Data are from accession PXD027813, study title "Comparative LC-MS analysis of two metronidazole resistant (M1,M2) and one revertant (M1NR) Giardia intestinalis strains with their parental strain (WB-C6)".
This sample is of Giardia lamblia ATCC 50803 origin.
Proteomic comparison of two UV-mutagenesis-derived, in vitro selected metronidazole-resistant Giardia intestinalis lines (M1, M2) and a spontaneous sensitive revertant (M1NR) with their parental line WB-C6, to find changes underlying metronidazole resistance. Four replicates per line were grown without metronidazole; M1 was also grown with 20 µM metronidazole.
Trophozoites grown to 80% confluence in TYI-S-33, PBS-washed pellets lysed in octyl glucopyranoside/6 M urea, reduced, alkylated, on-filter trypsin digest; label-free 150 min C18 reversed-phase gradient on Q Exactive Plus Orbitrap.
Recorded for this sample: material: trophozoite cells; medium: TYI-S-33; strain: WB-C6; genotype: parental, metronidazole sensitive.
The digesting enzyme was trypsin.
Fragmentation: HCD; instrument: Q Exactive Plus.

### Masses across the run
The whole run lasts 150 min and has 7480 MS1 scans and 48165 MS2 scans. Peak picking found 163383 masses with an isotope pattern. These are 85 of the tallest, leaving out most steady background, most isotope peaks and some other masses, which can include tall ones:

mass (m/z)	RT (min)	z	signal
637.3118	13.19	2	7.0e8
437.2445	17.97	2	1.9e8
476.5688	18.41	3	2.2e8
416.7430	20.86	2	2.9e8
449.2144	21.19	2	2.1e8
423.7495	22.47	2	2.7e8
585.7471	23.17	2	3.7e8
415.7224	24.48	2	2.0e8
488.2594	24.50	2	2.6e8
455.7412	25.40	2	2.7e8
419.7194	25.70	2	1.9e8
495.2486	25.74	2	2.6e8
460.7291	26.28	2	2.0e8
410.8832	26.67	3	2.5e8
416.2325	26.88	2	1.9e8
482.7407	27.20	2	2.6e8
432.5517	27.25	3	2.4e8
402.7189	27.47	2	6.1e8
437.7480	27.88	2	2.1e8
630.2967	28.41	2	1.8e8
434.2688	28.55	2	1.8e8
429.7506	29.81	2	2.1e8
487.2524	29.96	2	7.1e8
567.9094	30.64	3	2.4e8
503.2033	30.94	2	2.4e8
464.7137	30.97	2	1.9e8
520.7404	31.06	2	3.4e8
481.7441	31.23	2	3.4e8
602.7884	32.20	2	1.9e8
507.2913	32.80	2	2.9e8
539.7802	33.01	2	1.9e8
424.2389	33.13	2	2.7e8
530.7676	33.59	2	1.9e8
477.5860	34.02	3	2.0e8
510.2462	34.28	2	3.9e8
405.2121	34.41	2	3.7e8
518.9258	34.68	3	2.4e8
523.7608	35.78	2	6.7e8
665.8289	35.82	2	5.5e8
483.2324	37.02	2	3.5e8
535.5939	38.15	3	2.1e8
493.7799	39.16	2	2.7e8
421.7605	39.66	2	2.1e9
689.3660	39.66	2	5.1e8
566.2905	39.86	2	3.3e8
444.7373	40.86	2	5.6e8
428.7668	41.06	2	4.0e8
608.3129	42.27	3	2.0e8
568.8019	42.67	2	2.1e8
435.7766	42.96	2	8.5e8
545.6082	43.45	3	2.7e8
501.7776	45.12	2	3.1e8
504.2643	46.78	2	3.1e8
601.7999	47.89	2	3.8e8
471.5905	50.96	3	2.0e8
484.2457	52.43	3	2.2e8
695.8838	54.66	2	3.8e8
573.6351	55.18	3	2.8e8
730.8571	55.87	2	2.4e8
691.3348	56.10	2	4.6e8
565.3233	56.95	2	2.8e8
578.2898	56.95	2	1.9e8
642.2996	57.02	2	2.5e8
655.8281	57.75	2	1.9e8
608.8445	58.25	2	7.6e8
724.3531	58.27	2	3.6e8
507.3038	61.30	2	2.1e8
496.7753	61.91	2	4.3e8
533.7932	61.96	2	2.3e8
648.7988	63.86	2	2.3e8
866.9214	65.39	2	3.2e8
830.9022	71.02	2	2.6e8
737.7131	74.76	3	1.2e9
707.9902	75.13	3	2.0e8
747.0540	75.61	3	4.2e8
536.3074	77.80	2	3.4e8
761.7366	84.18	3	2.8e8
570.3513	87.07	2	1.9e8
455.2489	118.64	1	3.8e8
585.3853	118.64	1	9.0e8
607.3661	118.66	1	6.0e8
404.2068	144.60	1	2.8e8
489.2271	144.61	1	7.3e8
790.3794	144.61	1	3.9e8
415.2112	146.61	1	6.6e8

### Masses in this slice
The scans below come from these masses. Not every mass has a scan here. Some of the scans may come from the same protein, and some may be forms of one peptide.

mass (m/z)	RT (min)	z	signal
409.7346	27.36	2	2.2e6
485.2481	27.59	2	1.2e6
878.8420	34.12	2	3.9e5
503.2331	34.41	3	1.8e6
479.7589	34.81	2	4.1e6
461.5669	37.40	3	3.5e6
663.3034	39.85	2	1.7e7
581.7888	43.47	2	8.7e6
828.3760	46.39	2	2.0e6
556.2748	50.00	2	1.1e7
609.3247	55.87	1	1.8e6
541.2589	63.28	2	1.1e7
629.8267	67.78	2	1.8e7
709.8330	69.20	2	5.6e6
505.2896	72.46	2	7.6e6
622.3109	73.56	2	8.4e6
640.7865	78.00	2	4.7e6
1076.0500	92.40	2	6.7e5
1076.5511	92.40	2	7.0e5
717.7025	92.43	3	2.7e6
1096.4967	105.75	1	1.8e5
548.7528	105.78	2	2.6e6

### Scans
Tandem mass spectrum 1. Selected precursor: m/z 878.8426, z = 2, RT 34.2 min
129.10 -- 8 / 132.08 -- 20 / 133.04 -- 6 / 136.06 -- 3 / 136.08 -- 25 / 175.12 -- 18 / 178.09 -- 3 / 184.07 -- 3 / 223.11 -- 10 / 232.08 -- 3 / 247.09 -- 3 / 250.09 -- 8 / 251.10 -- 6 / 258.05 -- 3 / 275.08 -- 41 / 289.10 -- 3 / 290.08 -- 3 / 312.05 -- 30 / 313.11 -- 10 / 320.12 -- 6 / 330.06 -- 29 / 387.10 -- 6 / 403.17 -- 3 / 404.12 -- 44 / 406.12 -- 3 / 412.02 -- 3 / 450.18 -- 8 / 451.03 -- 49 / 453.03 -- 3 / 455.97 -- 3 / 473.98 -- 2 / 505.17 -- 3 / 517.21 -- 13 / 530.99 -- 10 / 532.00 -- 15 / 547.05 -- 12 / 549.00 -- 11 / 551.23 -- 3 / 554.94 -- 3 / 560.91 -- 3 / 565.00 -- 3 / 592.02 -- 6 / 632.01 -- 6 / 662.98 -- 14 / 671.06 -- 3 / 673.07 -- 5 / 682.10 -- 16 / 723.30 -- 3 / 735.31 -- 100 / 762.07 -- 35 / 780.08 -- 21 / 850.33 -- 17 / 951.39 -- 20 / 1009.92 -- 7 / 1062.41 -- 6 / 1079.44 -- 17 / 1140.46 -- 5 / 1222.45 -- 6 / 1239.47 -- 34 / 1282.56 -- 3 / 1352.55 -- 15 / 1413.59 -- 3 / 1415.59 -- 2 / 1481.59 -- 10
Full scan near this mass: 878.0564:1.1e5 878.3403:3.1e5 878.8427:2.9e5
Putative peptide: NC(+57.02)ELC(+57.02)QTDPSTC(+57.02)DR as its M+1 isotope (near certain, 99%)
Marked peaks: 133.04 -> immonium C(cam), 175.12 -> y1, 247.09 -> a2, 258.05 -> b2-NH3, 275.08 -> b2, 289.10 -> internal-C(+57.02)Q, 290.08 -> internal-C(+57.02)E, 387.10 -> b3-NH3, 403.17 -> internal-C(+57.02)EL, 404.12 -> b3, 450.18 -> y3, 505.17 -> internal-C(+57.02)QTD, 517.21 -> b4, 551.23 -> y4, 735.31 -> y6, 850.33 -> y7, 951.39 -> y8, 1062.41 -> y9-NH3, 1079.44 -> y9, 1222.45 -> y10-NH3, 1239.47 -> y10, 1352.55 -> y11, 1481.59 -> y12

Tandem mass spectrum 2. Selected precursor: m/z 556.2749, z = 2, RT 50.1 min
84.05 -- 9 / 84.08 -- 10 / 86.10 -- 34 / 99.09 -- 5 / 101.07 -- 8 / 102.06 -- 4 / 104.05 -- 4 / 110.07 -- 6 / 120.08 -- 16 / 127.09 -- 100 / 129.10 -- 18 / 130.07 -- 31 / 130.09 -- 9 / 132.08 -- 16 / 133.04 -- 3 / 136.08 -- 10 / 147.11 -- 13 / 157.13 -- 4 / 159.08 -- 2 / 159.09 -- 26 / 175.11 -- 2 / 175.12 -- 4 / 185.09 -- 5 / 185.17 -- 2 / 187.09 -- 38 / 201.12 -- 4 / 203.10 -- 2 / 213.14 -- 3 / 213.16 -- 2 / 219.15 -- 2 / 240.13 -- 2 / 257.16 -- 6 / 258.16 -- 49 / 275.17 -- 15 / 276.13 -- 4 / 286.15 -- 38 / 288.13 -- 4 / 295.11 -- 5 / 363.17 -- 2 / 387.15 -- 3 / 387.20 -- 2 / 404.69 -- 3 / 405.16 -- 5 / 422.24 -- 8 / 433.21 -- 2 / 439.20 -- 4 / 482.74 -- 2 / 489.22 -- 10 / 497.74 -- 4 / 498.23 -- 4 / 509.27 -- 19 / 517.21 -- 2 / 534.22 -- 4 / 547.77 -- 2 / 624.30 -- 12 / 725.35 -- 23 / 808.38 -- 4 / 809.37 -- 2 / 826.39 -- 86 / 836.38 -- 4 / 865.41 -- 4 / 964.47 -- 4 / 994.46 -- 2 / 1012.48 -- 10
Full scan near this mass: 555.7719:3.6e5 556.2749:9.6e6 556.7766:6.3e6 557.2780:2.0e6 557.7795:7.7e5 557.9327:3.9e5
Putative peptide: VWTTDSFQK (near certain, 99%)
Marked peaks: 84.05 -> immonium Q-NH3, 84.08 -> immonium K-NH3, 101.07 -> immonium Q, 120.08 -> immonium F, 129.10 -> y1-H2O, 130.09 -> y1-NH3, 147.11 -> y1, 159.09 -> immonium W, 175.11 -> internal-TT-CO, 185.09 -> internal-TT-H2O, 203.10 -> internal-TT, 257.16 -> y2-H2O, 258.16 -> a2, 275.17 -> y2, 276.13 -> internal-FQ, 286.15 -> b2, 288.13 -> internal-WT, 363.17 -> internal-SFQ, 387.20 -> b3, 404.69 -> y7-H2O++, 405.16 -> internal-TTDS, 422.24 -> y3, 497.74 -> y8-H2O++, 498.23 -> y8-NH3++, 509.27 -> y4, 624.30 -> y5, 725.35 -> y6, 808.38 -> y7-H2O, 809.37 -> y7-NH3, 826.39 -> y7, 994.46 -> y8-H2O, 1012.48 -> y8

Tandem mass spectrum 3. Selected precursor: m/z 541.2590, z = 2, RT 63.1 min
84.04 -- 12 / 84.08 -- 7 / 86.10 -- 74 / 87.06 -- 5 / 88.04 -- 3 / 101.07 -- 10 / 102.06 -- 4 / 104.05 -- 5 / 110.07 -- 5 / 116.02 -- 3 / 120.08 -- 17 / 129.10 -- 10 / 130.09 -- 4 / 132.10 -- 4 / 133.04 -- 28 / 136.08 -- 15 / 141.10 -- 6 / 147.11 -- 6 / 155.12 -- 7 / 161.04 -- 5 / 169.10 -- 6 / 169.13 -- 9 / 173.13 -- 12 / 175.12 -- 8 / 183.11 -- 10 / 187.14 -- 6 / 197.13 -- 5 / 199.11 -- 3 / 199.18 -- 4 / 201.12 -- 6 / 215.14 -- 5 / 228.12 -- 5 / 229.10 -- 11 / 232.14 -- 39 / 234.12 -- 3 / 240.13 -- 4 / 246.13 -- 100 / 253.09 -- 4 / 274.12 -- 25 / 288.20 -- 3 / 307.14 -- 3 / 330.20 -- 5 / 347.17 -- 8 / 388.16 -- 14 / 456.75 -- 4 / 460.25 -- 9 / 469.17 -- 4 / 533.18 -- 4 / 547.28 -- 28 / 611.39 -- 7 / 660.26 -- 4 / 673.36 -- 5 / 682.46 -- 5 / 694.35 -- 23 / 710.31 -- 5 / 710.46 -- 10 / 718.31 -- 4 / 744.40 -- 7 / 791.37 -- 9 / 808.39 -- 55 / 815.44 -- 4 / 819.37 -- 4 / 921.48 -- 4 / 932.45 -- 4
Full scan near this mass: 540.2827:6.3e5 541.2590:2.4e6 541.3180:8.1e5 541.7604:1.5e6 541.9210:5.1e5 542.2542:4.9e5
Putative peptide: C(+57.02)LNFSLDGR (near certain, 99%)
Marked peaks: 86.10 -> immonium L/I, 87.06 -> immonium N, 88.04 -> immonium D, 120.08 -> immonium F, 133.04 -> a1, 173.13 -> internal-SL-CO, 175.12 -> y1, 183.11 -> internal-SL-H2O, 201.12 -> internal-SL, 232.14 -> y2, 246.13 -> a2, 274.12 -> b2, 347.17 -> y3, 388.16 -> b3, 460.25 -> y4, 547.28 -> y5, 694.35 -> y6, 791.37 -> y7-NH3, 808.39 -> y7, 921.48 -> y8

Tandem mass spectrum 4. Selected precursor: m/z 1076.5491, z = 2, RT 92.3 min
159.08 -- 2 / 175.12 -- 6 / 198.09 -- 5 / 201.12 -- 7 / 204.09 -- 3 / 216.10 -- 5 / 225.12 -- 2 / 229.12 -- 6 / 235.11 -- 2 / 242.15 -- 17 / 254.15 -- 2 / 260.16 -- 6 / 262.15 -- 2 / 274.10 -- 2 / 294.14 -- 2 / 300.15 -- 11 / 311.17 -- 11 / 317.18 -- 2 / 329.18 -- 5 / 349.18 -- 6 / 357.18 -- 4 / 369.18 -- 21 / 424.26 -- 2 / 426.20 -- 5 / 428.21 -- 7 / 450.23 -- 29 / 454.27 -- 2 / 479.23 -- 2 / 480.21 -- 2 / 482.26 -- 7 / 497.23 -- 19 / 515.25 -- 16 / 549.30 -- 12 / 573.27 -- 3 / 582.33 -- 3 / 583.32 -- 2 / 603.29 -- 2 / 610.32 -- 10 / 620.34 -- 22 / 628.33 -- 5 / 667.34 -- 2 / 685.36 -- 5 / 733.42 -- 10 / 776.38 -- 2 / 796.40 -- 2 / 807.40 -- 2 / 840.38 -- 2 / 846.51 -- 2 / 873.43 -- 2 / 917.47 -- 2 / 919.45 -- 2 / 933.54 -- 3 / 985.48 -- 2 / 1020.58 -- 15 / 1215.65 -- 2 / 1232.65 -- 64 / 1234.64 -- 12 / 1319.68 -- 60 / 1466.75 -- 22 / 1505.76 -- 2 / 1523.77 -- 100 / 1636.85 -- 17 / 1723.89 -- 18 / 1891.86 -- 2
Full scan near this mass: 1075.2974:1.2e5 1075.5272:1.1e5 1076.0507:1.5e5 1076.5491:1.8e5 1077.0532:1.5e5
Putative peptide: ADIQSIGFSPDSSIIAVTSSR as its M+1 isotope (near certain, 99%)
Marked peaks: 159.08 -> a2, 175.12 -> y1, 198.09 -> internal-QS-H2O, 201.12 -> internal-SI, 216.10 -> internal-QS, 229.12 -> internal-DI, 235.11 -> internal-FS, 242.15 -> internal-IQ, 262.15 -> y2, 300.15 -> b3, 311.17 -> internal-IQS-H2O, 329.18 -> internal-IQS, 349.18 -> y3, 357.18 -> internal-DIQ, 428.21 -> b4, 450.23 -> y4, 497.23 -> b5-H2O, 515.25 -> b5, 549.30 -> y5, 610.32 -> b6-H2O, 620.34 -> y6, 628.33 -> b6, 667.34 -> b7-H2O, 685.36 -> b7, 733.42 -> y7, 917.47 -> y18-H2O++, 919.45 -> b9, 933.54 -> y9, 1020.58 -> y10, 1232.65 -> y12, 1319.68 -> y13, 1466.75 -> y14, 1505.76 -> y15-H2O, 1523.77 -> y15, 1636.85 -> y16, 1723.89 -> y17

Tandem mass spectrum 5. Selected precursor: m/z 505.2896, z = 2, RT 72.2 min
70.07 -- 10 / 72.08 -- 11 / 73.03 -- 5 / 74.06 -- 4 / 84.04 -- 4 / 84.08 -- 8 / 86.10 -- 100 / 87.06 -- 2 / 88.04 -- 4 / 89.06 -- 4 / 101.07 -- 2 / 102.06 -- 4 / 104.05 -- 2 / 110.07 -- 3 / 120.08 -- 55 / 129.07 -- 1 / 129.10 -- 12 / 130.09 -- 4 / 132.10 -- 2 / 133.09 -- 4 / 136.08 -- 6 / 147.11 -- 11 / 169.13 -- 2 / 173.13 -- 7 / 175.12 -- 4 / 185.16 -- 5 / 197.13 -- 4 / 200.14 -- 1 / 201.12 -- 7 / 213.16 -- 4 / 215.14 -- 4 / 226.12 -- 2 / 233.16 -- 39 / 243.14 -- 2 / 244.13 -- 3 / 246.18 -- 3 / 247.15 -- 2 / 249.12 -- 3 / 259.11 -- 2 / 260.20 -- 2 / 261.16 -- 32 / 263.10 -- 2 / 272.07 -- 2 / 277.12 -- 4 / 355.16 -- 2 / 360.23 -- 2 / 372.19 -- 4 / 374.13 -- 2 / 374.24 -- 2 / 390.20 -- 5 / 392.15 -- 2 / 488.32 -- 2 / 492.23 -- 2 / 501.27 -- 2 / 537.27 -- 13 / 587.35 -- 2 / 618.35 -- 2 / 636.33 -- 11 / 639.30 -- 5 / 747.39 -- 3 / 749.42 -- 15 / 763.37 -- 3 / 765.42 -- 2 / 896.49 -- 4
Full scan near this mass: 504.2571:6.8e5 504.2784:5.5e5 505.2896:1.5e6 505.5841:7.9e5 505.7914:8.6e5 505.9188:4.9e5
Putative peptide: IFIVFENK (near certain, 99%)
Marked peaks: 72.08 -> immonium V, 84.04 -> immonium E-H2O, 84.08 -> immonium K-NH3, 86.10 -> immonium L/I, 87.06 -> immonium N, 102.06 -> immonium E, 120.08 -> immonium F, 129.10 -> y1-H2O, 130.09 -> y1-NH3, 147.11 -> y1, 185.16 -> internal-IV-CO, 213.16 -> internal-IV, 233.16 -> a2, 244.13 -> y2-NH3, 247.15 -> internal-VF, 249.12 -> internal-FE-CO, 259.11 -> internal-FE-H2O, 261.16 -> b2, 277.12 -> internal-FE, 360.23 -> internal-FIV, 372.19 -> y3-H2O, 374.24 -> b3, 390.20 -> y3, 537.27 -> y4, 636.33 -> y5, 749.42 -> b6, 896.49 -> y7

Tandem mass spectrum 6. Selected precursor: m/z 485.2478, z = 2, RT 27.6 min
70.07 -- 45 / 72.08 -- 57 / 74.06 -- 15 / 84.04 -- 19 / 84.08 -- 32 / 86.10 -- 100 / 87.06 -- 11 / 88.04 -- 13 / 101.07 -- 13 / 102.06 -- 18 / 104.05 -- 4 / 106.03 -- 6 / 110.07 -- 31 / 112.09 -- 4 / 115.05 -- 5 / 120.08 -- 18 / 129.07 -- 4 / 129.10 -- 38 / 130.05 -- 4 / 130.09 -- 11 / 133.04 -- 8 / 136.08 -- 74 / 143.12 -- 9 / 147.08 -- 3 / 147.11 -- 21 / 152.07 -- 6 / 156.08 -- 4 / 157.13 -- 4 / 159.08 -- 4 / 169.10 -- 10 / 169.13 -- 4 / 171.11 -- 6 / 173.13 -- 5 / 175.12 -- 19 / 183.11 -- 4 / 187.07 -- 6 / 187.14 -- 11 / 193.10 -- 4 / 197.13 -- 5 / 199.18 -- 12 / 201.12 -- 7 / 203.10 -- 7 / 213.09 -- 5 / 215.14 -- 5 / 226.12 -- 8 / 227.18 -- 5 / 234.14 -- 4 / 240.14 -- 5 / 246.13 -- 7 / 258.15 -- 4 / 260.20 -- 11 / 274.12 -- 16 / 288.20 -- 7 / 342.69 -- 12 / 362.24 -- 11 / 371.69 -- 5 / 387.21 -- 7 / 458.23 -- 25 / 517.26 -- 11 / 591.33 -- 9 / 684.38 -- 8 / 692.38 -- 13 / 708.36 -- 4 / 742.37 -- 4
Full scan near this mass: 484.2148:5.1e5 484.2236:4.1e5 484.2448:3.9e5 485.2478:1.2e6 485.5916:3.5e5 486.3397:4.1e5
Putative peptide: GGYTTTELK (near certain, 99%)
Marked peaks: 74.06 -> immonium T, 84.04 -> immonium E-H2O, 84.08 -> immonium K-NH3, 86.10 -> immonium L/I, 87.06 -> a2, 102.06 -> immonium E, 115.05 -> b2, 129.10 -> y1-H2O, 130.09 -> y1-NH3, 136.08 -> immonium Y, 147.11 -> y1, 260.20 -> y2, 591.33 -> y5, 692.38 -> y6

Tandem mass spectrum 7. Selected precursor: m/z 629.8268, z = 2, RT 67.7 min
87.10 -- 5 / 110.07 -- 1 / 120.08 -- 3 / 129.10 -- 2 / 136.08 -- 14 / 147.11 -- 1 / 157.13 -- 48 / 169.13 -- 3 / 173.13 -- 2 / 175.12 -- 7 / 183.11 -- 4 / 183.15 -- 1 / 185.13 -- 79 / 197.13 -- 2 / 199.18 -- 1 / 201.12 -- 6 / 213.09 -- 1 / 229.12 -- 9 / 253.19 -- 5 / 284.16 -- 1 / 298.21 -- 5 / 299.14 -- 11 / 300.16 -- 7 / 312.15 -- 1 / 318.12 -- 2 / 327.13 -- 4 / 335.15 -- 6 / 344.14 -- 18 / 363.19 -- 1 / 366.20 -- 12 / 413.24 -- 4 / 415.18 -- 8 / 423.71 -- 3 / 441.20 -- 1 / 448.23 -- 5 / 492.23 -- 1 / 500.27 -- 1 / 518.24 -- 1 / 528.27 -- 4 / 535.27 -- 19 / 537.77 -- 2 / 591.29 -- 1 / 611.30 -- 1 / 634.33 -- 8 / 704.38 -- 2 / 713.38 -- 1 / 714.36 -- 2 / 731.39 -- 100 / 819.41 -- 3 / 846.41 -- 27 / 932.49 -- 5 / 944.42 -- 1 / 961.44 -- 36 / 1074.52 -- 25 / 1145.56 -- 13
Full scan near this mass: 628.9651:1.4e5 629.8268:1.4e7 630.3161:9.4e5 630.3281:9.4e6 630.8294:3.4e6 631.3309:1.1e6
Putative peptide: IALDDPVSLC(+57.02)R (near certain, 99%)
Marked peaks: 157.13 -> a2, 169.13 -> internal-PV-CO, 173.13 -> internal-SL-CO, 175.12 -> y1, 183.11 -> internal-SL-H2O, 185.13 -> b2, 197.13 -> internal-PV, 201.12 -> internal-SL, 213.09 -> internal-DP, 229.12 -> internal-LD, 284.16 -> internal-PVS, 298.21 -> b3, 300.16 -> internal-ALD, 312.15 -> internal-DPV, 318.12 -> y2-NH3, 335.15 -> y2, 344.14 -> internal-LDD, 366.20 -> y6++, 413.24 -> b4, 415.18 -> internal-ALDD, 423.71 -> y7++, 441.20 -> internal-LDDP, 448.23 -> y3, 500.27 -> a5, 518.24 -> y4-NH3, 528.27 -> b5, 535.27 -> y4, 537.77 -> y9++, 634.33 -> y5, 713.38 -> y6-H2O, 714.36 -> y6-NH3, 731.39 -> y6, 846.41 -> y7, 944.42 -> y8-NH3, 961.44 -> y8, 1074.52 -> y9, 1145.56 -> y10
Likely also present: YYIDLVESEK [z=2] - 147.11 -> y1, 327.13 -> b2, 363.19 -> y3, 492.23 -> y4, 591.29 -> y5, 704.38 -> y6, 819.41 -> y7, 932.49 -> y8

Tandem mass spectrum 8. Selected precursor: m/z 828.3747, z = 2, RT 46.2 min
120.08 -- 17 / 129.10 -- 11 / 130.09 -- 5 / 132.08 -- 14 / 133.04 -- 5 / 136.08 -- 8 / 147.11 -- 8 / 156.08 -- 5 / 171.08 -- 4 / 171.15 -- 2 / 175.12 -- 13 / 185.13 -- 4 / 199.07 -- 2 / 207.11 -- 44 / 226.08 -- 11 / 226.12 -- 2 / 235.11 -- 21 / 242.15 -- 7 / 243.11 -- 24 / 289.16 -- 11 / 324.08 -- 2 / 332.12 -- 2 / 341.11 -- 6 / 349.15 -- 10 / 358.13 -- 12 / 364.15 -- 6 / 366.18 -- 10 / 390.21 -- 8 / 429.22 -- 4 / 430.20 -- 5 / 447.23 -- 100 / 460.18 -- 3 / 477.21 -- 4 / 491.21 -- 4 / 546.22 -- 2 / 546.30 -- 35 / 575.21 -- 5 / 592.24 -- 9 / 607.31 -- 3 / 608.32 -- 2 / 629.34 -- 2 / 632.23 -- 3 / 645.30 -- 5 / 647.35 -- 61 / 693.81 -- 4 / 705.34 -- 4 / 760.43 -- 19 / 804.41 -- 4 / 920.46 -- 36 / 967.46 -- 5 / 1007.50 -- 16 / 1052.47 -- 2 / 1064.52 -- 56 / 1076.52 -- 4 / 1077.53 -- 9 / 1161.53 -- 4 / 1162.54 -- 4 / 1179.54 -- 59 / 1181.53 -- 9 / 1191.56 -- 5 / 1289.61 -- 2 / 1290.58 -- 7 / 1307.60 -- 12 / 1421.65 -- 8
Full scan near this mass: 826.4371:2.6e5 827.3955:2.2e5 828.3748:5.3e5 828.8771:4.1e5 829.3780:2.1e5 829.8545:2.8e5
Putative peptide: SFNQDGSC(+57.02)ITVGTNR (near certain, 99%)
Marked peaks: 120.08 -> immonium F, 133.04 -> immonium C(cam), 175.12 -> y1, 207.11 -> a2, 235.11 -> b2, 243.11 -> internal-NQ, 289.16 -> y2, 332.12 -> b3-NH3, 349.15 -> b3, 358.13 -> internal-NQD, 390.21 -> y3, 429.22 -> y4-H2O, 430.20 -> y4-NH3, 447.23 -> y4, 460.18 -> b4-NH3, 477.21 -> b4, 546.30 -> y5, 575.21 -> b5-NH3, 592.24 -> b5, 629.34 -> y6-H2O, 632.23 -> b6-NH3, 645.30 -> y12-H2O++, 647.35 -> y6, 760.43 -> y7, 920.46 -> y8, 1007.50 -> y9, 1064.52 -> y10, 1161.53 -> y11-H2O, 1162.54 -> y11-H2O M+1, 1179.54 -> y11, 1290.58 -> y12-NH3, 1307.60 -> y12, 1421.65 -> y13

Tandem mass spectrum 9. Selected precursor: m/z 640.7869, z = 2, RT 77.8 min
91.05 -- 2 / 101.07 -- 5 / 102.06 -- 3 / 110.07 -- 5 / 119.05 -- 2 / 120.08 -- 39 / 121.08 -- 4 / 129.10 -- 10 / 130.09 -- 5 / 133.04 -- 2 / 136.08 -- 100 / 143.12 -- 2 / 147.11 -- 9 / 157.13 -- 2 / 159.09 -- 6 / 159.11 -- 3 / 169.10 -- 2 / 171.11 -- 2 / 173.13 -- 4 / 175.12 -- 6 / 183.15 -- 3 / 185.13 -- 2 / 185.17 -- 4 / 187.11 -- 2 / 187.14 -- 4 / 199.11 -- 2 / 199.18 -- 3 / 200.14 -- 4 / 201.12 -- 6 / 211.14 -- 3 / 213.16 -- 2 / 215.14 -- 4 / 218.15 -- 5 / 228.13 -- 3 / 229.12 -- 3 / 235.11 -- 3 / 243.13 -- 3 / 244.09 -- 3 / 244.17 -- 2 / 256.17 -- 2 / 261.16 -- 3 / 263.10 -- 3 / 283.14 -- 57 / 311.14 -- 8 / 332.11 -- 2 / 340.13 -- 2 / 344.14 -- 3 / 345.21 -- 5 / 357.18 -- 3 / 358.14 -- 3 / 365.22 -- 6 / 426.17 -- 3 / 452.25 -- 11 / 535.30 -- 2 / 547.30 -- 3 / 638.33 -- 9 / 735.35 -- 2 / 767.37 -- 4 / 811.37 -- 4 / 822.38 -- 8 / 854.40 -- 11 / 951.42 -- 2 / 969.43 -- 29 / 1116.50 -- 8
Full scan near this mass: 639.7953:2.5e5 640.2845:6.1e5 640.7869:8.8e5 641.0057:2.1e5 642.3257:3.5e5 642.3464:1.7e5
Putative peptide: YFDSEWSFAK as its M+1 isotope (near certain, 99%)
Marked peaks: 102.06 -> immonium E, 120.08 -> immonium F, 129.10 -> y1-H2O, 130.09 -> y1-NH3, 136.08 -> immonium Y, 147.11 -> y1, 159.09 -> immonium W, 200.14 -> y2-H2O, 201.12 -> y2-NH3, 218.15 -> y2, 235.11 -> internal-SF, 263.10 -> internal-FD, 283.14 -> a2, 311.14 -> b2, 332.11 -> internal-DSE, 365.22 -> y3, 426.17 -> b3, 452.25 -> y4, 638.33 -> y5, 767.37 -> y6, 854.40 -> y7, 951.42 -> y8-H2O, 969.43 -> y8, 1116.50 -> y9

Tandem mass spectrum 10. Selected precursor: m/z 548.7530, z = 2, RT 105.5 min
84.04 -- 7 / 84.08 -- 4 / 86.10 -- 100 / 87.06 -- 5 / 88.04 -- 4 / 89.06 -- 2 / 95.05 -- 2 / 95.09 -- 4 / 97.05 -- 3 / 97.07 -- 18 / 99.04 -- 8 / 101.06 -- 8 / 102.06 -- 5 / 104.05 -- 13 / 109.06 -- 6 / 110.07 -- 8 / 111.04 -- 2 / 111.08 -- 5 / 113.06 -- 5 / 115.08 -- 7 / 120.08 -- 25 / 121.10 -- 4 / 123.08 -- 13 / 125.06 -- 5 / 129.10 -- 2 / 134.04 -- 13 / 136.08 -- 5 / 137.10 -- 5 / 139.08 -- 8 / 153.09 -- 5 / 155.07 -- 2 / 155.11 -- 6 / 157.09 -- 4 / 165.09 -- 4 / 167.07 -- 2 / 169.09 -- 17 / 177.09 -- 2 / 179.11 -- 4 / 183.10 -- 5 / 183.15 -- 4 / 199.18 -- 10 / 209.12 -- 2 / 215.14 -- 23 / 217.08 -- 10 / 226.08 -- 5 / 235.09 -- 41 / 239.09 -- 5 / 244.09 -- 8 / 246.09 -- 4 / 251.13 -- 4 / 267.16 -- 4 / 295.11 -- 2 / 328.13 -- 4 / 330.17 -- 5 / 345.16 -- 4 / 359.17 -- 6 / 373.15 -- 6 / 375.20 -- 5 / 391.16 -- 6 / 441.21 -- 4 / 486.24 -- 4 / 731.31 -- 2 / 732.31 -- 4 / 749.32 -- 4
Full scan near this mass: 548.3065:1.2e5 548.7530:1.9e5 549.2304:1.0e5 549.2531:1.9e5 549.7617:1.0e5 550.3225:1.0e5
Putative peptide: ENFLNMLTD (very likely, 95%)
Marked peaks: 84.04 -> immonium E-H2O, 86.10 -> immonium L/I, 87.06 -> immonium N, 88.04 -> immonium D, 102.06 -> a1, 104.05 -> immonium M, 120.08 -> immonium F, 134.04 -> y1, 215.14 -> internal-LT, 217.08 -> y2-H2O, 226.08 -> b2-H2O, 235.09 -> y2, 244.09 -> b2, 246.09 -> internal-NM, 330.17 -> y3-H2O, 359.17 -> internal-LNM, 373.15 -> b3-H2O, 375.20 -> internal-NFL, 391.16 -> b3, 486.24 -> b4-H2O, 731.31 -> b6-H2O, 732.31 -> b6-NH3, 749.32 -> b6

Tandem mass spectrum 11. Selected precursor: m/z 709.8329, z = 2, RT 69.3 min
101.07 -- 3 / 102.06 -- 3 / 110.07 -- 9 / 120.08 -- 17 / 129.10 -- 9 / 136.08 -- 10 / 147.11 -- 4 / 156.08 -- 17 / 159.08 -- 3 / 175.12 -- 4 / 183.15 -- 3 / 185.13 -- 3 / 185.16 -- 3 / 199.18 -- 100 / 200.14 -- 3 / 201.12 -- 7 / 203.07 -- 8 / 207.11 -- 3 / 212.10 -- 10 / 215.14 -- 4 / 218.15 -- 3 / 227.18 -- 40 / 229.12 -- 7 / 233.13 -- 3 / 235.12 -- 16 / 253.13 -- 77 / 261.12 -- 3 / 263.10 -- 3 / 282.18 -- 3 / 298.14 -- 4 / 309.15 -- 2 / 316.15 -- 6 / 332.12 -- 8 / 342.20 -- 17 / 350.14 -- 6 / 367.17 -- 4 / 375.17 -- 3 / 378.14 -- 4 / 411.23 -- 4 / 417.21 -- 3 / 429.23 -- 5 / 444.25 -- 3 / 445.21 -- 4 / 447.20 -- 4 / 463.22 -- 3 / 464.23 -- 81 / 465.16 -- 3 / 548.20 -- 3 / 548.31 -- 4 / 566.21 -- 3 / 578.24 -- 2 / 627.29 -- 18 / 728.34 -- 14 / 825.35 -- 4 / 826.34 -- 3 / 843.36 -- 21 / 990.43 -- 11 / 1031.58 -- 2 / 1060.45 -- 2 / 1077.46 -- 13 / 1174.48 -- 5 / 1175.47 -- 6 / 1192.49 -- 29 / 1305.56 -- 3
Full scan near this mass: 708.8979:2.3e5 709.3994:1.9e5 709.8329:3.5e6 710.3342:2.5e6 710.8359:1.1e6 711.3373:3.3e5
Putative peptide: LLDSFDTYPNPH (near certain, 99%)
Marked peaks: 110.07 -> immonium H, 120.08 -> immonium F, 136.08 -> immonium Y, 156.08 -> y1, 199.18 -> a2, 201.12 -> internal-LD-CO, 203.07 -> internal-DS, 212.10 -> internal-PN, 227.18 -> b2, 229.12 -> internal-LD, 233.13 -> internal-YP-CO, 235.12 -> y2-H2O, 253.13 -> y2, 261.12 -> internal-YP, 263.10 -> internal-FD, 298.14 -> internal-LDS-H2O, 309.15 -> internal-PNP, 316.15 -> internal-LDS, 332.12 -> internal-DSF-H2O, 342.20 -> b3, 350.14 -> internal-DSF, 367.17 -> y3, 375.17 -> internal-YPN, 411.23 -> b4-H2O, 429.23 -> b4, 447.20 -> y4-NH3, 464.23 -> y4, 465.16 -> internal-DSFD, 627.29 -> y5, 728.34 -> y6, 825.35 -> y7-H2O, 826.34 -> y7-NH3, 843.36 -> y7, 990.43 -> y8, 1077.46 -> y9, 1174.48 -> y10-H2O, 1175.47 -> y10-NH3, 1192.49 -> y10

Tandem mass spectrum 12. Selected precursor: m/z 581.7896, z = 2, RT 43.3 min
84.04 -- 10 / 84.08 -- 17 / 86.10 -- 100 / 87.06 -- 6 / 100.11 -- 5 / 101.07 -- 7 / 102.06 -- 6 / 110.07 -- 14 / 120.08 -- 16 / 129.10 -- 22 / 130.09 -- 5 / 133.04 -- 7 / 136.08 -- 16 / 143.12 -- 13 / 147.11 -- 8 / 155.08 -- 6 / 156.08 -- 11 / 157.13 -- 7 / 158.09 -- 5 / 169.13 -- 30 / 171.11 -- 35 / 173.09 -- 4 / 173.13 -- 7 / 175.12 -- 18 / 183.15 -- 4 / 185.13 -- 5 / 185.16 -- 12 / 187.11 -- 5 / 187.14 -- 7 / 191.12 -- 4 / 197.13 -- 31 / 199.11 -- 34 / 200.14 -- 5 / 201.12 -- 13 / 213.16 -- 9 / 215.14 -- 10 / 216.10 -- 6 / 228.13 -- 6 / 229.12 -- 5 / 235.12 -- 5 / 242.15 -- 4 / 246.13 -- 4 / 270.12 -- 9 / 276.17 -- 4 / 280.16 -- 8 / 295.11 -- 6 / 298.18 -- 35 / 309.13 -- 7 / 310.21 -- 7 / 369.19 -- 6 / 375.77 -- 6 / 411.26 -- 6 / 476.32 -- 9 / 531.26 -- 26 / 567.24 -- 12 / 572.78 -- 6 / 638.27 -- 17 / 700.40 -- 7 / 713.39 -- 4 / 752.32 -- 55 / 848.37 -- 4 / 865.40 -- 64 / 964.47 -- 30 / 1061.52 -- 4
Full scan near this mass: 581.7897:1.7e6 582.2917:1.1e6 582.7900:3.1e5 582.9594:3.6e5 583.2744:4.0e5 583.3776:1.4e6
Putative peptide: TPVLNAC(+57.02)MTR (near certain, 99%)
Marked peaks: 86.10 -> immonium L/I, 87.06 -> immonium N, 133.04 -> immonium C(cam), 158.09 -> y1-NH3, 169.13 -> internal-PV-CO, 171.11 -> a2, 175.12 -> y1, 185.16 -> internal-VL-CO, 197.13 -> internal-PV, 199.11 -> b2, 200.14 -> internal-LN-CO, 213.16 -> internal-VL, 228.13 -> internal-LN, 276.17 -> y2, 280.16 -> b3-H2O, 298.18 -> b3, 310.21 -> internal-PVL, 411.26 -> b4, 531.26 -> y9++, 567.24 -> y4, 572.78 -> parent-H2O++, 638.27 -> y5, 752.32 -> y6, 848.37 -> y7-NH3, 865.40 -> y7, 964.47 -> y8, 1061.52 -> y9

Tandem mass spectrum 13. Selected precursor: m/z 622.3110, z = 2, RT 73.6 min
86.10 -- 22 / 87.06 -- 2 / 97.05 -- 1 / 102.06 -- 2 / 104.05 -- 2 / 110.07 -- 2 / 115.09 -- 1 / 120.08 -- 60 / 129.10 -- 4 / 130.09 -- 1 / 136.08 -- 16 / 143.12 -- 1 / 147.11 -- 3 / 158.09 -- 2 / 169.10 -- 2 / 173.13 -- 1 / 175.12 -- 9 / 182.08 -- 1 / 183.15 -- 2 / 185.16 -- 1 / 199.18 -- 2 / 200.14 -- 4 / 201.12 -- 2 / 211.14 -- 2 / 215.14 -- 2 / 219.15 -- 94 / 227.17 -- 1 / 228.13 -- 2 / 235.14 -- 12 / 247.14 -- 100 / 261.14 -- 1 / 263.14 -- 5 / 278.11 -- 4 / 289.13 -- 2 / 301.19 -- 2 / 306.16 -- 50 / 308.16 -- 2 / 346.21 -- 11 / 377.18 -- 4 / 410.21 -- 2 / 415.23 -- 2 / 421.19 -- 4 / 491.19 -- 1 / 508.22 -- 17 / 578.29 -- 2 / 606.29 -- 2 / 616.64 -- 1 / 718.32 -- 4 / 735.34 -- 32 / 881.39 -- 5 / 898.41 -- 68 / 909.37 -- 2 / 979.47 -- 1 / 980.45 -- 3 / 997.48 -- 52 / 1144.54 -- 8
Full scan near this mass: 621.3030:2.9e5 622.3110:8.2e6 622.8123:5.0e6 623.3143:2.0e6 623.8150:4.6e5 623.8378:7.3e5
Putative peptide: VFVYNLSDMR (near certain, 99%)
Marked peaks: 86.10 -> immonium L/I, 87.06 -> immonium N, 104.05 -> immonium M, 120.08 -> immonium F, 136.08 -> immonium Y, 158.09 -> y1-NH3, 173.13 -> internal-LS-CO, 175.12 -> y1, 200.14 -> internal-NL-CO, 201.12 -> internal-LS, 219.15 -> a2, 228.13 -> internal-NL, 235.14 -> internal-VY-CO, 247.14 -> b2, 263.14 -> internal-VY, 278.11 -> internal-YN, 289.13 -> y2-NH3, 306.16 -> y2, 346.21 -> b3, 377.18 -> internal-VYN, 410.21 -> internal-FVY, 421.19 -> y3, 491.19 -> y4-NH3, 508.22 -> y4, 606.29 -> b5-NH3, 718.32 -> y6-NH3, 735.34 -> y6, 881.39 -> y7-NH3, 898.41 -> y7, 979.47 -> y8-H2O, 980.45 -> y8-NH3, 997.48 -> y8, 1144.54 -> y9

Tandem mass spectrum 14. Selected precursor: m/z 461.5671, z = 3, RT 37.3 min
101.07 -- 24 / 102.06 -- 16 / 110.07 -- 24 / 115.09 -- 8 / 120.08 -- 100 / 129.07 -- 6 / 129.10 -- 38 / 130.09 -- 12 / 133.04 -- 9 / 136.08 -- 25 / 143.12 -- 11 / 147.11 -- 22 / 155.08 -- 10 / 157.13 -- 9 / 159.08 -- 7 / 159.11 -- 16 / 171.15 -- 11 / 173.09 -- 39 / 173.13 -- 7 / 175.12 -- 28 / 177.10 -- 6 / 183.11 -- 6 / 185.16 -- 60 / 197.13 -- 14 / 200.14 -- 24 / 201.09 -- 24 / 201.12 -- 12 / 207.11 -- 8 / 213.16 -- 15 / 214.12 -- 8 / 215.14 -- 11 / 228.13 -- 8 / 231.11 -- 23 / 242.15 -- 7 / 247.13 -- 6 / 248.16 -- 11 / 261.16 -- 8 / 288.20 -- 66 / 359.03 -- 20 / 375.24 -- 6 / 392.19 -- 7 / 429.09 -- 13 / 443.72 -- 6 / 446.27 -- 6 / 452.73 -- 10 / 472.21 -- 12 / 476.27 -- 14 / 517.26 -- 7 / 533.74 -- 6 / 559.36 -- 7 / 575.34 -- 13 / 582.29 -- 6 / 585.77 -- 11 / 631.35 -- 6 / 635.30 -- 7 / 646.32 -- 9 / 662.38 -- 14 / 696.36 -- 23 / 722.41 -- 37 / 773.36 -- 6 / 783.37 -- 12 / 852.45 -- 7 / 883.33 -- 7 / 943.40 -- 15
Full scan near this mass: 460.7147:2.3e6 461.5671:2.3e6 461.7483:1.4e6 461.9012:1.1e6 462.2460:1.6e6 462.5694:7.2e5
Putative peptide: LVNIC(+57.02)HENDIR (near certain, 99%)
Marked peaks: 102.06 -> immonium E, 110.07 -> immonium H, 133.04 -> immonium C(cam), 175.12 -> y1, 185.16 -> a2, 213.16 -> b2, 288.20 -> y2, 392.19 -> y6++, 472.21 -> y7++, 585.77 -> y9++, 635.30 -> y10++, 646.32 -> y5, 783.37 -> y6, 943.40 -> y7

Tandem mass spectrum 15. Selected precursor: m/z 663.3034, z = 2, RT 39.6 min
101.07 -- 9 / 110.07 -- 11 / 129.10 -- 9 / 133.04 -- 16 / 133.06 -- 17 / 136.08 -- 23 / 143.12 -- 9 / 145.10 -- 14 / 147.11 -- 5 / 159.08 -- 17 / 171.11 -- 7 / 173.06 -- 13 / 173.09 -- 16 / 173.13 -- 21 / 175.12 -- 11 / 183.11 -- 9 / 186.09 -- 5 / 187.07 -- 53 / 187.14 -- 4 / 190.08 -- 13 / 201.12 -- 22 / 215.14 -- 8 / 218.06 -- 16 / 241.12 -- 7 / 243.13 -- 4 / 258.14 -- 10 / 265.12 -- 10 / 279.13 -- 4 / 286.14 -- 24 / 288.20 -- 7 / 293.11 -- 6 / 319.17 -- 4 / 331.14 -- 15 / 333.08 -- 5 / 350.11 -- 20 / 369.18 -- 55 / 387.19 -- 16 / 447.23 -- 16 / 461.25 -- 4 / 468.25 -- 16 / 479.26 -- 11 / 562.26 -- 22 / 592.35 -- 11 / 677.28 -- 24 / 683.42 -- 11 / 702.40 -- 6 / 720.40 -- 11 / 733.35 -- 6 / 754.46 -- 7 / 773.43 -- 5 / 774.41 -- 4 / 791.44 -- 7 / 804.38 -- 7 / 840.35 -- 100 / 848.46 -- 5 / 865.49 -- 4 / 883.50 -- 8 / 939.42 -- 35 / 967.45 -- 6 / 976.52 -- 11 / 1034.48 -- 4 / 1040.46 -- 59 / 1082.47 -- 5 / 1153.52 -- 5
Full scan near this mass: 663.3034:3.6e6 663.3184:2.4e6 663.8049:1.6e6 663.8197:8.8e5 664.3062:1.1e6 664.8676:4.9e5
Putative peptide: DAVTVYDDQSGR (near certain, 99%)
Marked peaks: 101.07 -> immonium Q, 136.08 -> immonium Y, 143.12 -> internal-AV-CO, 159.08 -> a2, 171.11 -> internal-AV, 173.13 -> internal-VT-CO, 175.12 -> y1, 183.11 -> internal-VT-H2O, 187.07 -> b2, 201.12 -> internal-VT, 258.14 -> a3, 286.14 -> b3, 319.17 -> y3, 369.18 -> b4-H2O, 387.19 -> b4, 447.23 -> y4, 468.25 -> b5-H2O, 562.26 -> y5, 677.28 -> y6, 840.35 -> y7, 939.42 -> y8, 1040.46 -> y9

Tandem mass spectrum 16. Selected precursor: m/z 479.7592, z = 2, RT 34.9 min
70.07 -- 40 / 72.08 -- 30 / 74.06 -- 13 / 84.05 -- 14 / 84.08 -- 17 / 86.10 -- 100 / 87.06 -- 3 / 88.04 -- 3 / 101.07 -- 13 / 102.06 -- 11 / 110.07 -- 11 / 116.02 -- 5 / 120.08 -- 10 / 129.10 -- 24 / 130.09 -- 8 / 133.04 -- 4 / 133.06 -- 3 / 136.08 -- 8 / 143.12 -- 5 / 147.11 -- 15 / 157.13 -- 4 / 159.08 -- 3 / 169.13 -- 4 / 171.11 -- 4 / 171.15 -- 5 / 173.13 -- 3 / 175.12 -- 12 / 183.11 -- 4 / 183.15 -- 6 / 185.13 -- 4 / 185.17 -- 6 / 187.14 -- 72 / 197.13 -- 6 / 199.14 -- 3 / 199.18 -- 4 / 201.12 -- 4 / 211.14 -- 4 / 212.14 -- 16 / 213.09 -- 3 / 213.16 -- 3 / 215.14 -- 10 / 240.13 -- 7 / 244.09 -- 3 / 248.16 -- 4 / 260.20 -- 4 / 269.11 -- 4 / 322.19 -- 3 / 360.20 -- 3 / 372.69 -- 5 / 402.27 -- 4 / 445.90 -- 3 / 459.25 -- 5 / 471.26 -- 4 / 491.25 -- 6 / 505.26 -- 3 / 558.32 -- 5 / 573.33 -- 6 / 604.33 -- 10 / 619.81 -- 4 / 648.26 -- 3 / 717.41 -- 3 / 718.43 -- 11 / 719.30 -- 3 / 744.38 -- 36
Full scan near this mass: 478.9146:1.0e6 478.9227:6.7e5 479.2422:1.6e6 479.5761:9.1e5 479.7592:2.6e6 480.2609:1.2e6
Putative peptide: TIGEVHFR (near certain, 99%)
Marked peaks: 72.08 -> immonium V, 74.06 -> a1, 84.05 -> immonium E-H2O, 86.10 -> immonium L/I, 102.06 -> immonium E, 110.07 -> immonium H, 120.08 -> immonium F, 143.12 -> internal-IG-CO, 171.11 -> internal-IG, 175.12 -> y1, 187.14 -> a2, 197.13 -> b2-H2O, 215.14 -> b2, 322.19 -> y2, 372.69 -> y6++, 459.25 -> y3, 558.32 -> y4, 744.38 -> y6

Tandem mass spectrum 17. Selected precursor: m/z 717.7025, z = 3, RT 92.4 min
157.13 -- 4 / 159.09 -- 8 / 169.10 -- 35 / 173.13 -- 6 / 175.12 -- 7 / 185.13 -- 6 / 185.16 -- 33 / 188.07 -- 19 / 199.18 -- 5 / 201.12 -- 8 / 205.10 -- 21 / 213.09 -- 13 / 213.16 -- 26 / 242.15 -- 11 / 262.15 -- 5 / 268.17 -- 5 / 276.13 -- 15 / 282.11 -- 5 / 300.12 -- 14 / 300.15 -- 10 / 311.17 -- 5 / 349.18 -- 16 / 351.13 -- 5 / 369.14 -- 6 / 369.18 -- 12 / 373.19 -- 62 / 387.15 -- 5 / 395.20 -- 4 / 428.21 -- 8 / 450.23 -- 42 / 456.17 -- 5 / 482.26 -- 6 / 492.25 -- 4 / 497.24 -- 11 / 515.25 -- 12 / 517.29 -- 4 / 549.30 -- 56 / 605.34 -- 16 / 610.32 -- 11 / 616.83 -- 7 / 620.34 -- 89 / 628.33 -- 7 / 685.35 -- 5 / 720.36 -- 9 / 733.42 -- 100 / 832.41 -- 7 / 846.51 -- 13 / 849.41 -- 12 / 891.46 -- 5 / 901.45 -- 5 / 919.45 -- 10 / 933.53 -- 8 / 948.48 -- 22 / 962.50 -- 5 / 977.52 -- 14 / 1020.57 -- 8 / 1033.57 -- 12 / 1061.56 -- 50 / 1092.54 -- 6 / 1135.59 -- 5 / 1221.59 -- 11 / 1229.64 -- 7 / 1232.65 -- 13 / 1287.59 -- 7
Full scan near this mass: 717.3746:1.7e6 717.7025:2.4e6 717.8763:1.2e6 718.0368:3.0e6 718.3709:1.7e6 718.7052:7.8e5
Putative peptide: ADIQSIGFSPDSSIIAVTSSR (near certain, 99%)
Marked peaks: 157.13 -> internal-IA-CO, 173.13 -> internal-SI-CO, 175.12 -> y1, 185.13 -> internal-IA, 201.12 -> internal-SI, 205.10 -> internal-GF, 213.09 -> internal-PD, 242.15 -> internal-IQ, 262.15 -> y2, 282.11 -> internal-SPD-H2O, 300.12 -> internal-SPD, 300.15 -> b3, 349.18 -> y3, 387.15 -> internal-SPDS, 428.21 -> b4, 450.23 -> y4, 497.24 -> b5-H2O, 515.25 -> b5, 549.30 -> y5, 610.32 -> b6-H2O, 616.83 -> y12++, 620.34 -> y6, 628.33 -> b6, 685.35 -> b7, 733.42 -> y7, 832.41 -> b8, 846.51 -> y8, 891.46 -> a9, 901.45 -> b9-H2O, 919.45 -> b9, 933.53 -> y9, 1020.57 -> y10, 1135.59 -> y11, 1232.65 -> y12, 1287.59 -> b13-H2O

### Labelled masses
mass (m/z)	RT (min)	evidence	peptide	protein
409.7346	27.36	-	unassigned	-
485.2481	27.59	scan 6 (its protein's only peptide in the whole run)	GGYTTTELK	High cysteine membrane protein Group 2 (A8BTL5) (rests on one peptide)
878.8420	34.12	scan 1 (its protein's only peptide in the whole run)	NC(+57.02)ELC(+57.02)QTDPSTC(+57.02)DR as its M+1 isotope	High cysteine membrane protein Group 2 (A8BTL5) (rests on one peptide)
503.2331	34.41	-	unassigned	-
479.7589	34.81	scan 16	TIGEVHFR	WD40 repeat protein (A8B6Z3)
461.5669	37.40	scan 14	LVNIC(+57.02)HENDIR	WD40 repeat protein (A8B6Z3)
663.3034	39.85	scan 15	DAVTVYDDQSGR	WD40 repeat protein (A8B6Z3)
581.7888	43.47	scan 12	TPVLNAC(+57.02)MTR	WD40 repeat protein (A8B6Z3)
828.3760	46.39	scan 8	SFNQDGSC(+57.02)ITVGTNR	WD40 repeat protein (A8B6Z3)
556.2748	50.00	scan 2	VWTTDSFQK	WD40 repeat protein (A8B6Z3)
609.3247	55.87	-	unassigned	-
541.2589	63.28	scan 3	C(+57.02)LNFSLDGR	WD40 repeat protein (A8B6Z3)
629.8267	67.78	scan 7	IALDDPVSLC(+57.02)R	WD40 repeat protein (A8B6Z3)
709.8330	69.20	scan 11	LLDSFDTYPNPH	WD40 repeat protein (A8B6Z3)
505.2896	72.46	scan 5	IFIVFENK	WD40 repeat protein (A8B6Z3)
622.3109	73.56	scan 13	VFVYNLSDMR	WD40 repeat protein (A8B6Z3)
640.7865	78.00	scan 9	YFDSEWSFAK as its M+1 isotope	WD40 repeat protein (A8B6Z3)
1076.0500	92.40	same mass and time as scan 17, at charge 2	ADIQSIGFSPDSSIIAVTSSR	WD40 repeat protein (A8B6Z3)
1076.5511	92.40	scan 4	ADIQSIGFSPDSSIIAVTSSR as its M+1 isotope	WD40 repeat protein (A8B6Z3)
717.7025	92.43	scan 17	ADIQSIGFSPDSSIIAVTSSR	WD40 repeat protein (A8B6Z3)
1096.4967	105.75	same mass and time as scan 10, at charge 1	ENFLNMLTD	WD40 repeat protein (A8B6Z3)
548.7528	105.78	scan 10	ENFLNMLTD	WD40 repeat protein (A8B6Z3)

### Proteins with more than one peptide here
- Scans 1 and 6: 2 peptides of High cysteine membrane protein Group 2 (GL50803_0016842, A8BTL5). These scans cover residues 507-515 and 542-555 of its 722 residues.
- Scans 2, 3, 4, 5, 7, 8, 9, 10, 11, 12, 13, 14, 15, 16 and 17: 14 peptides of WD40 repeat protein (GL50803_0010822, A8B6Z3). These scans cover residues 14-28, 76-105, 108-137, 174-193, 207-215, 226-246, 285-305 and 334-342 of its 342 residues.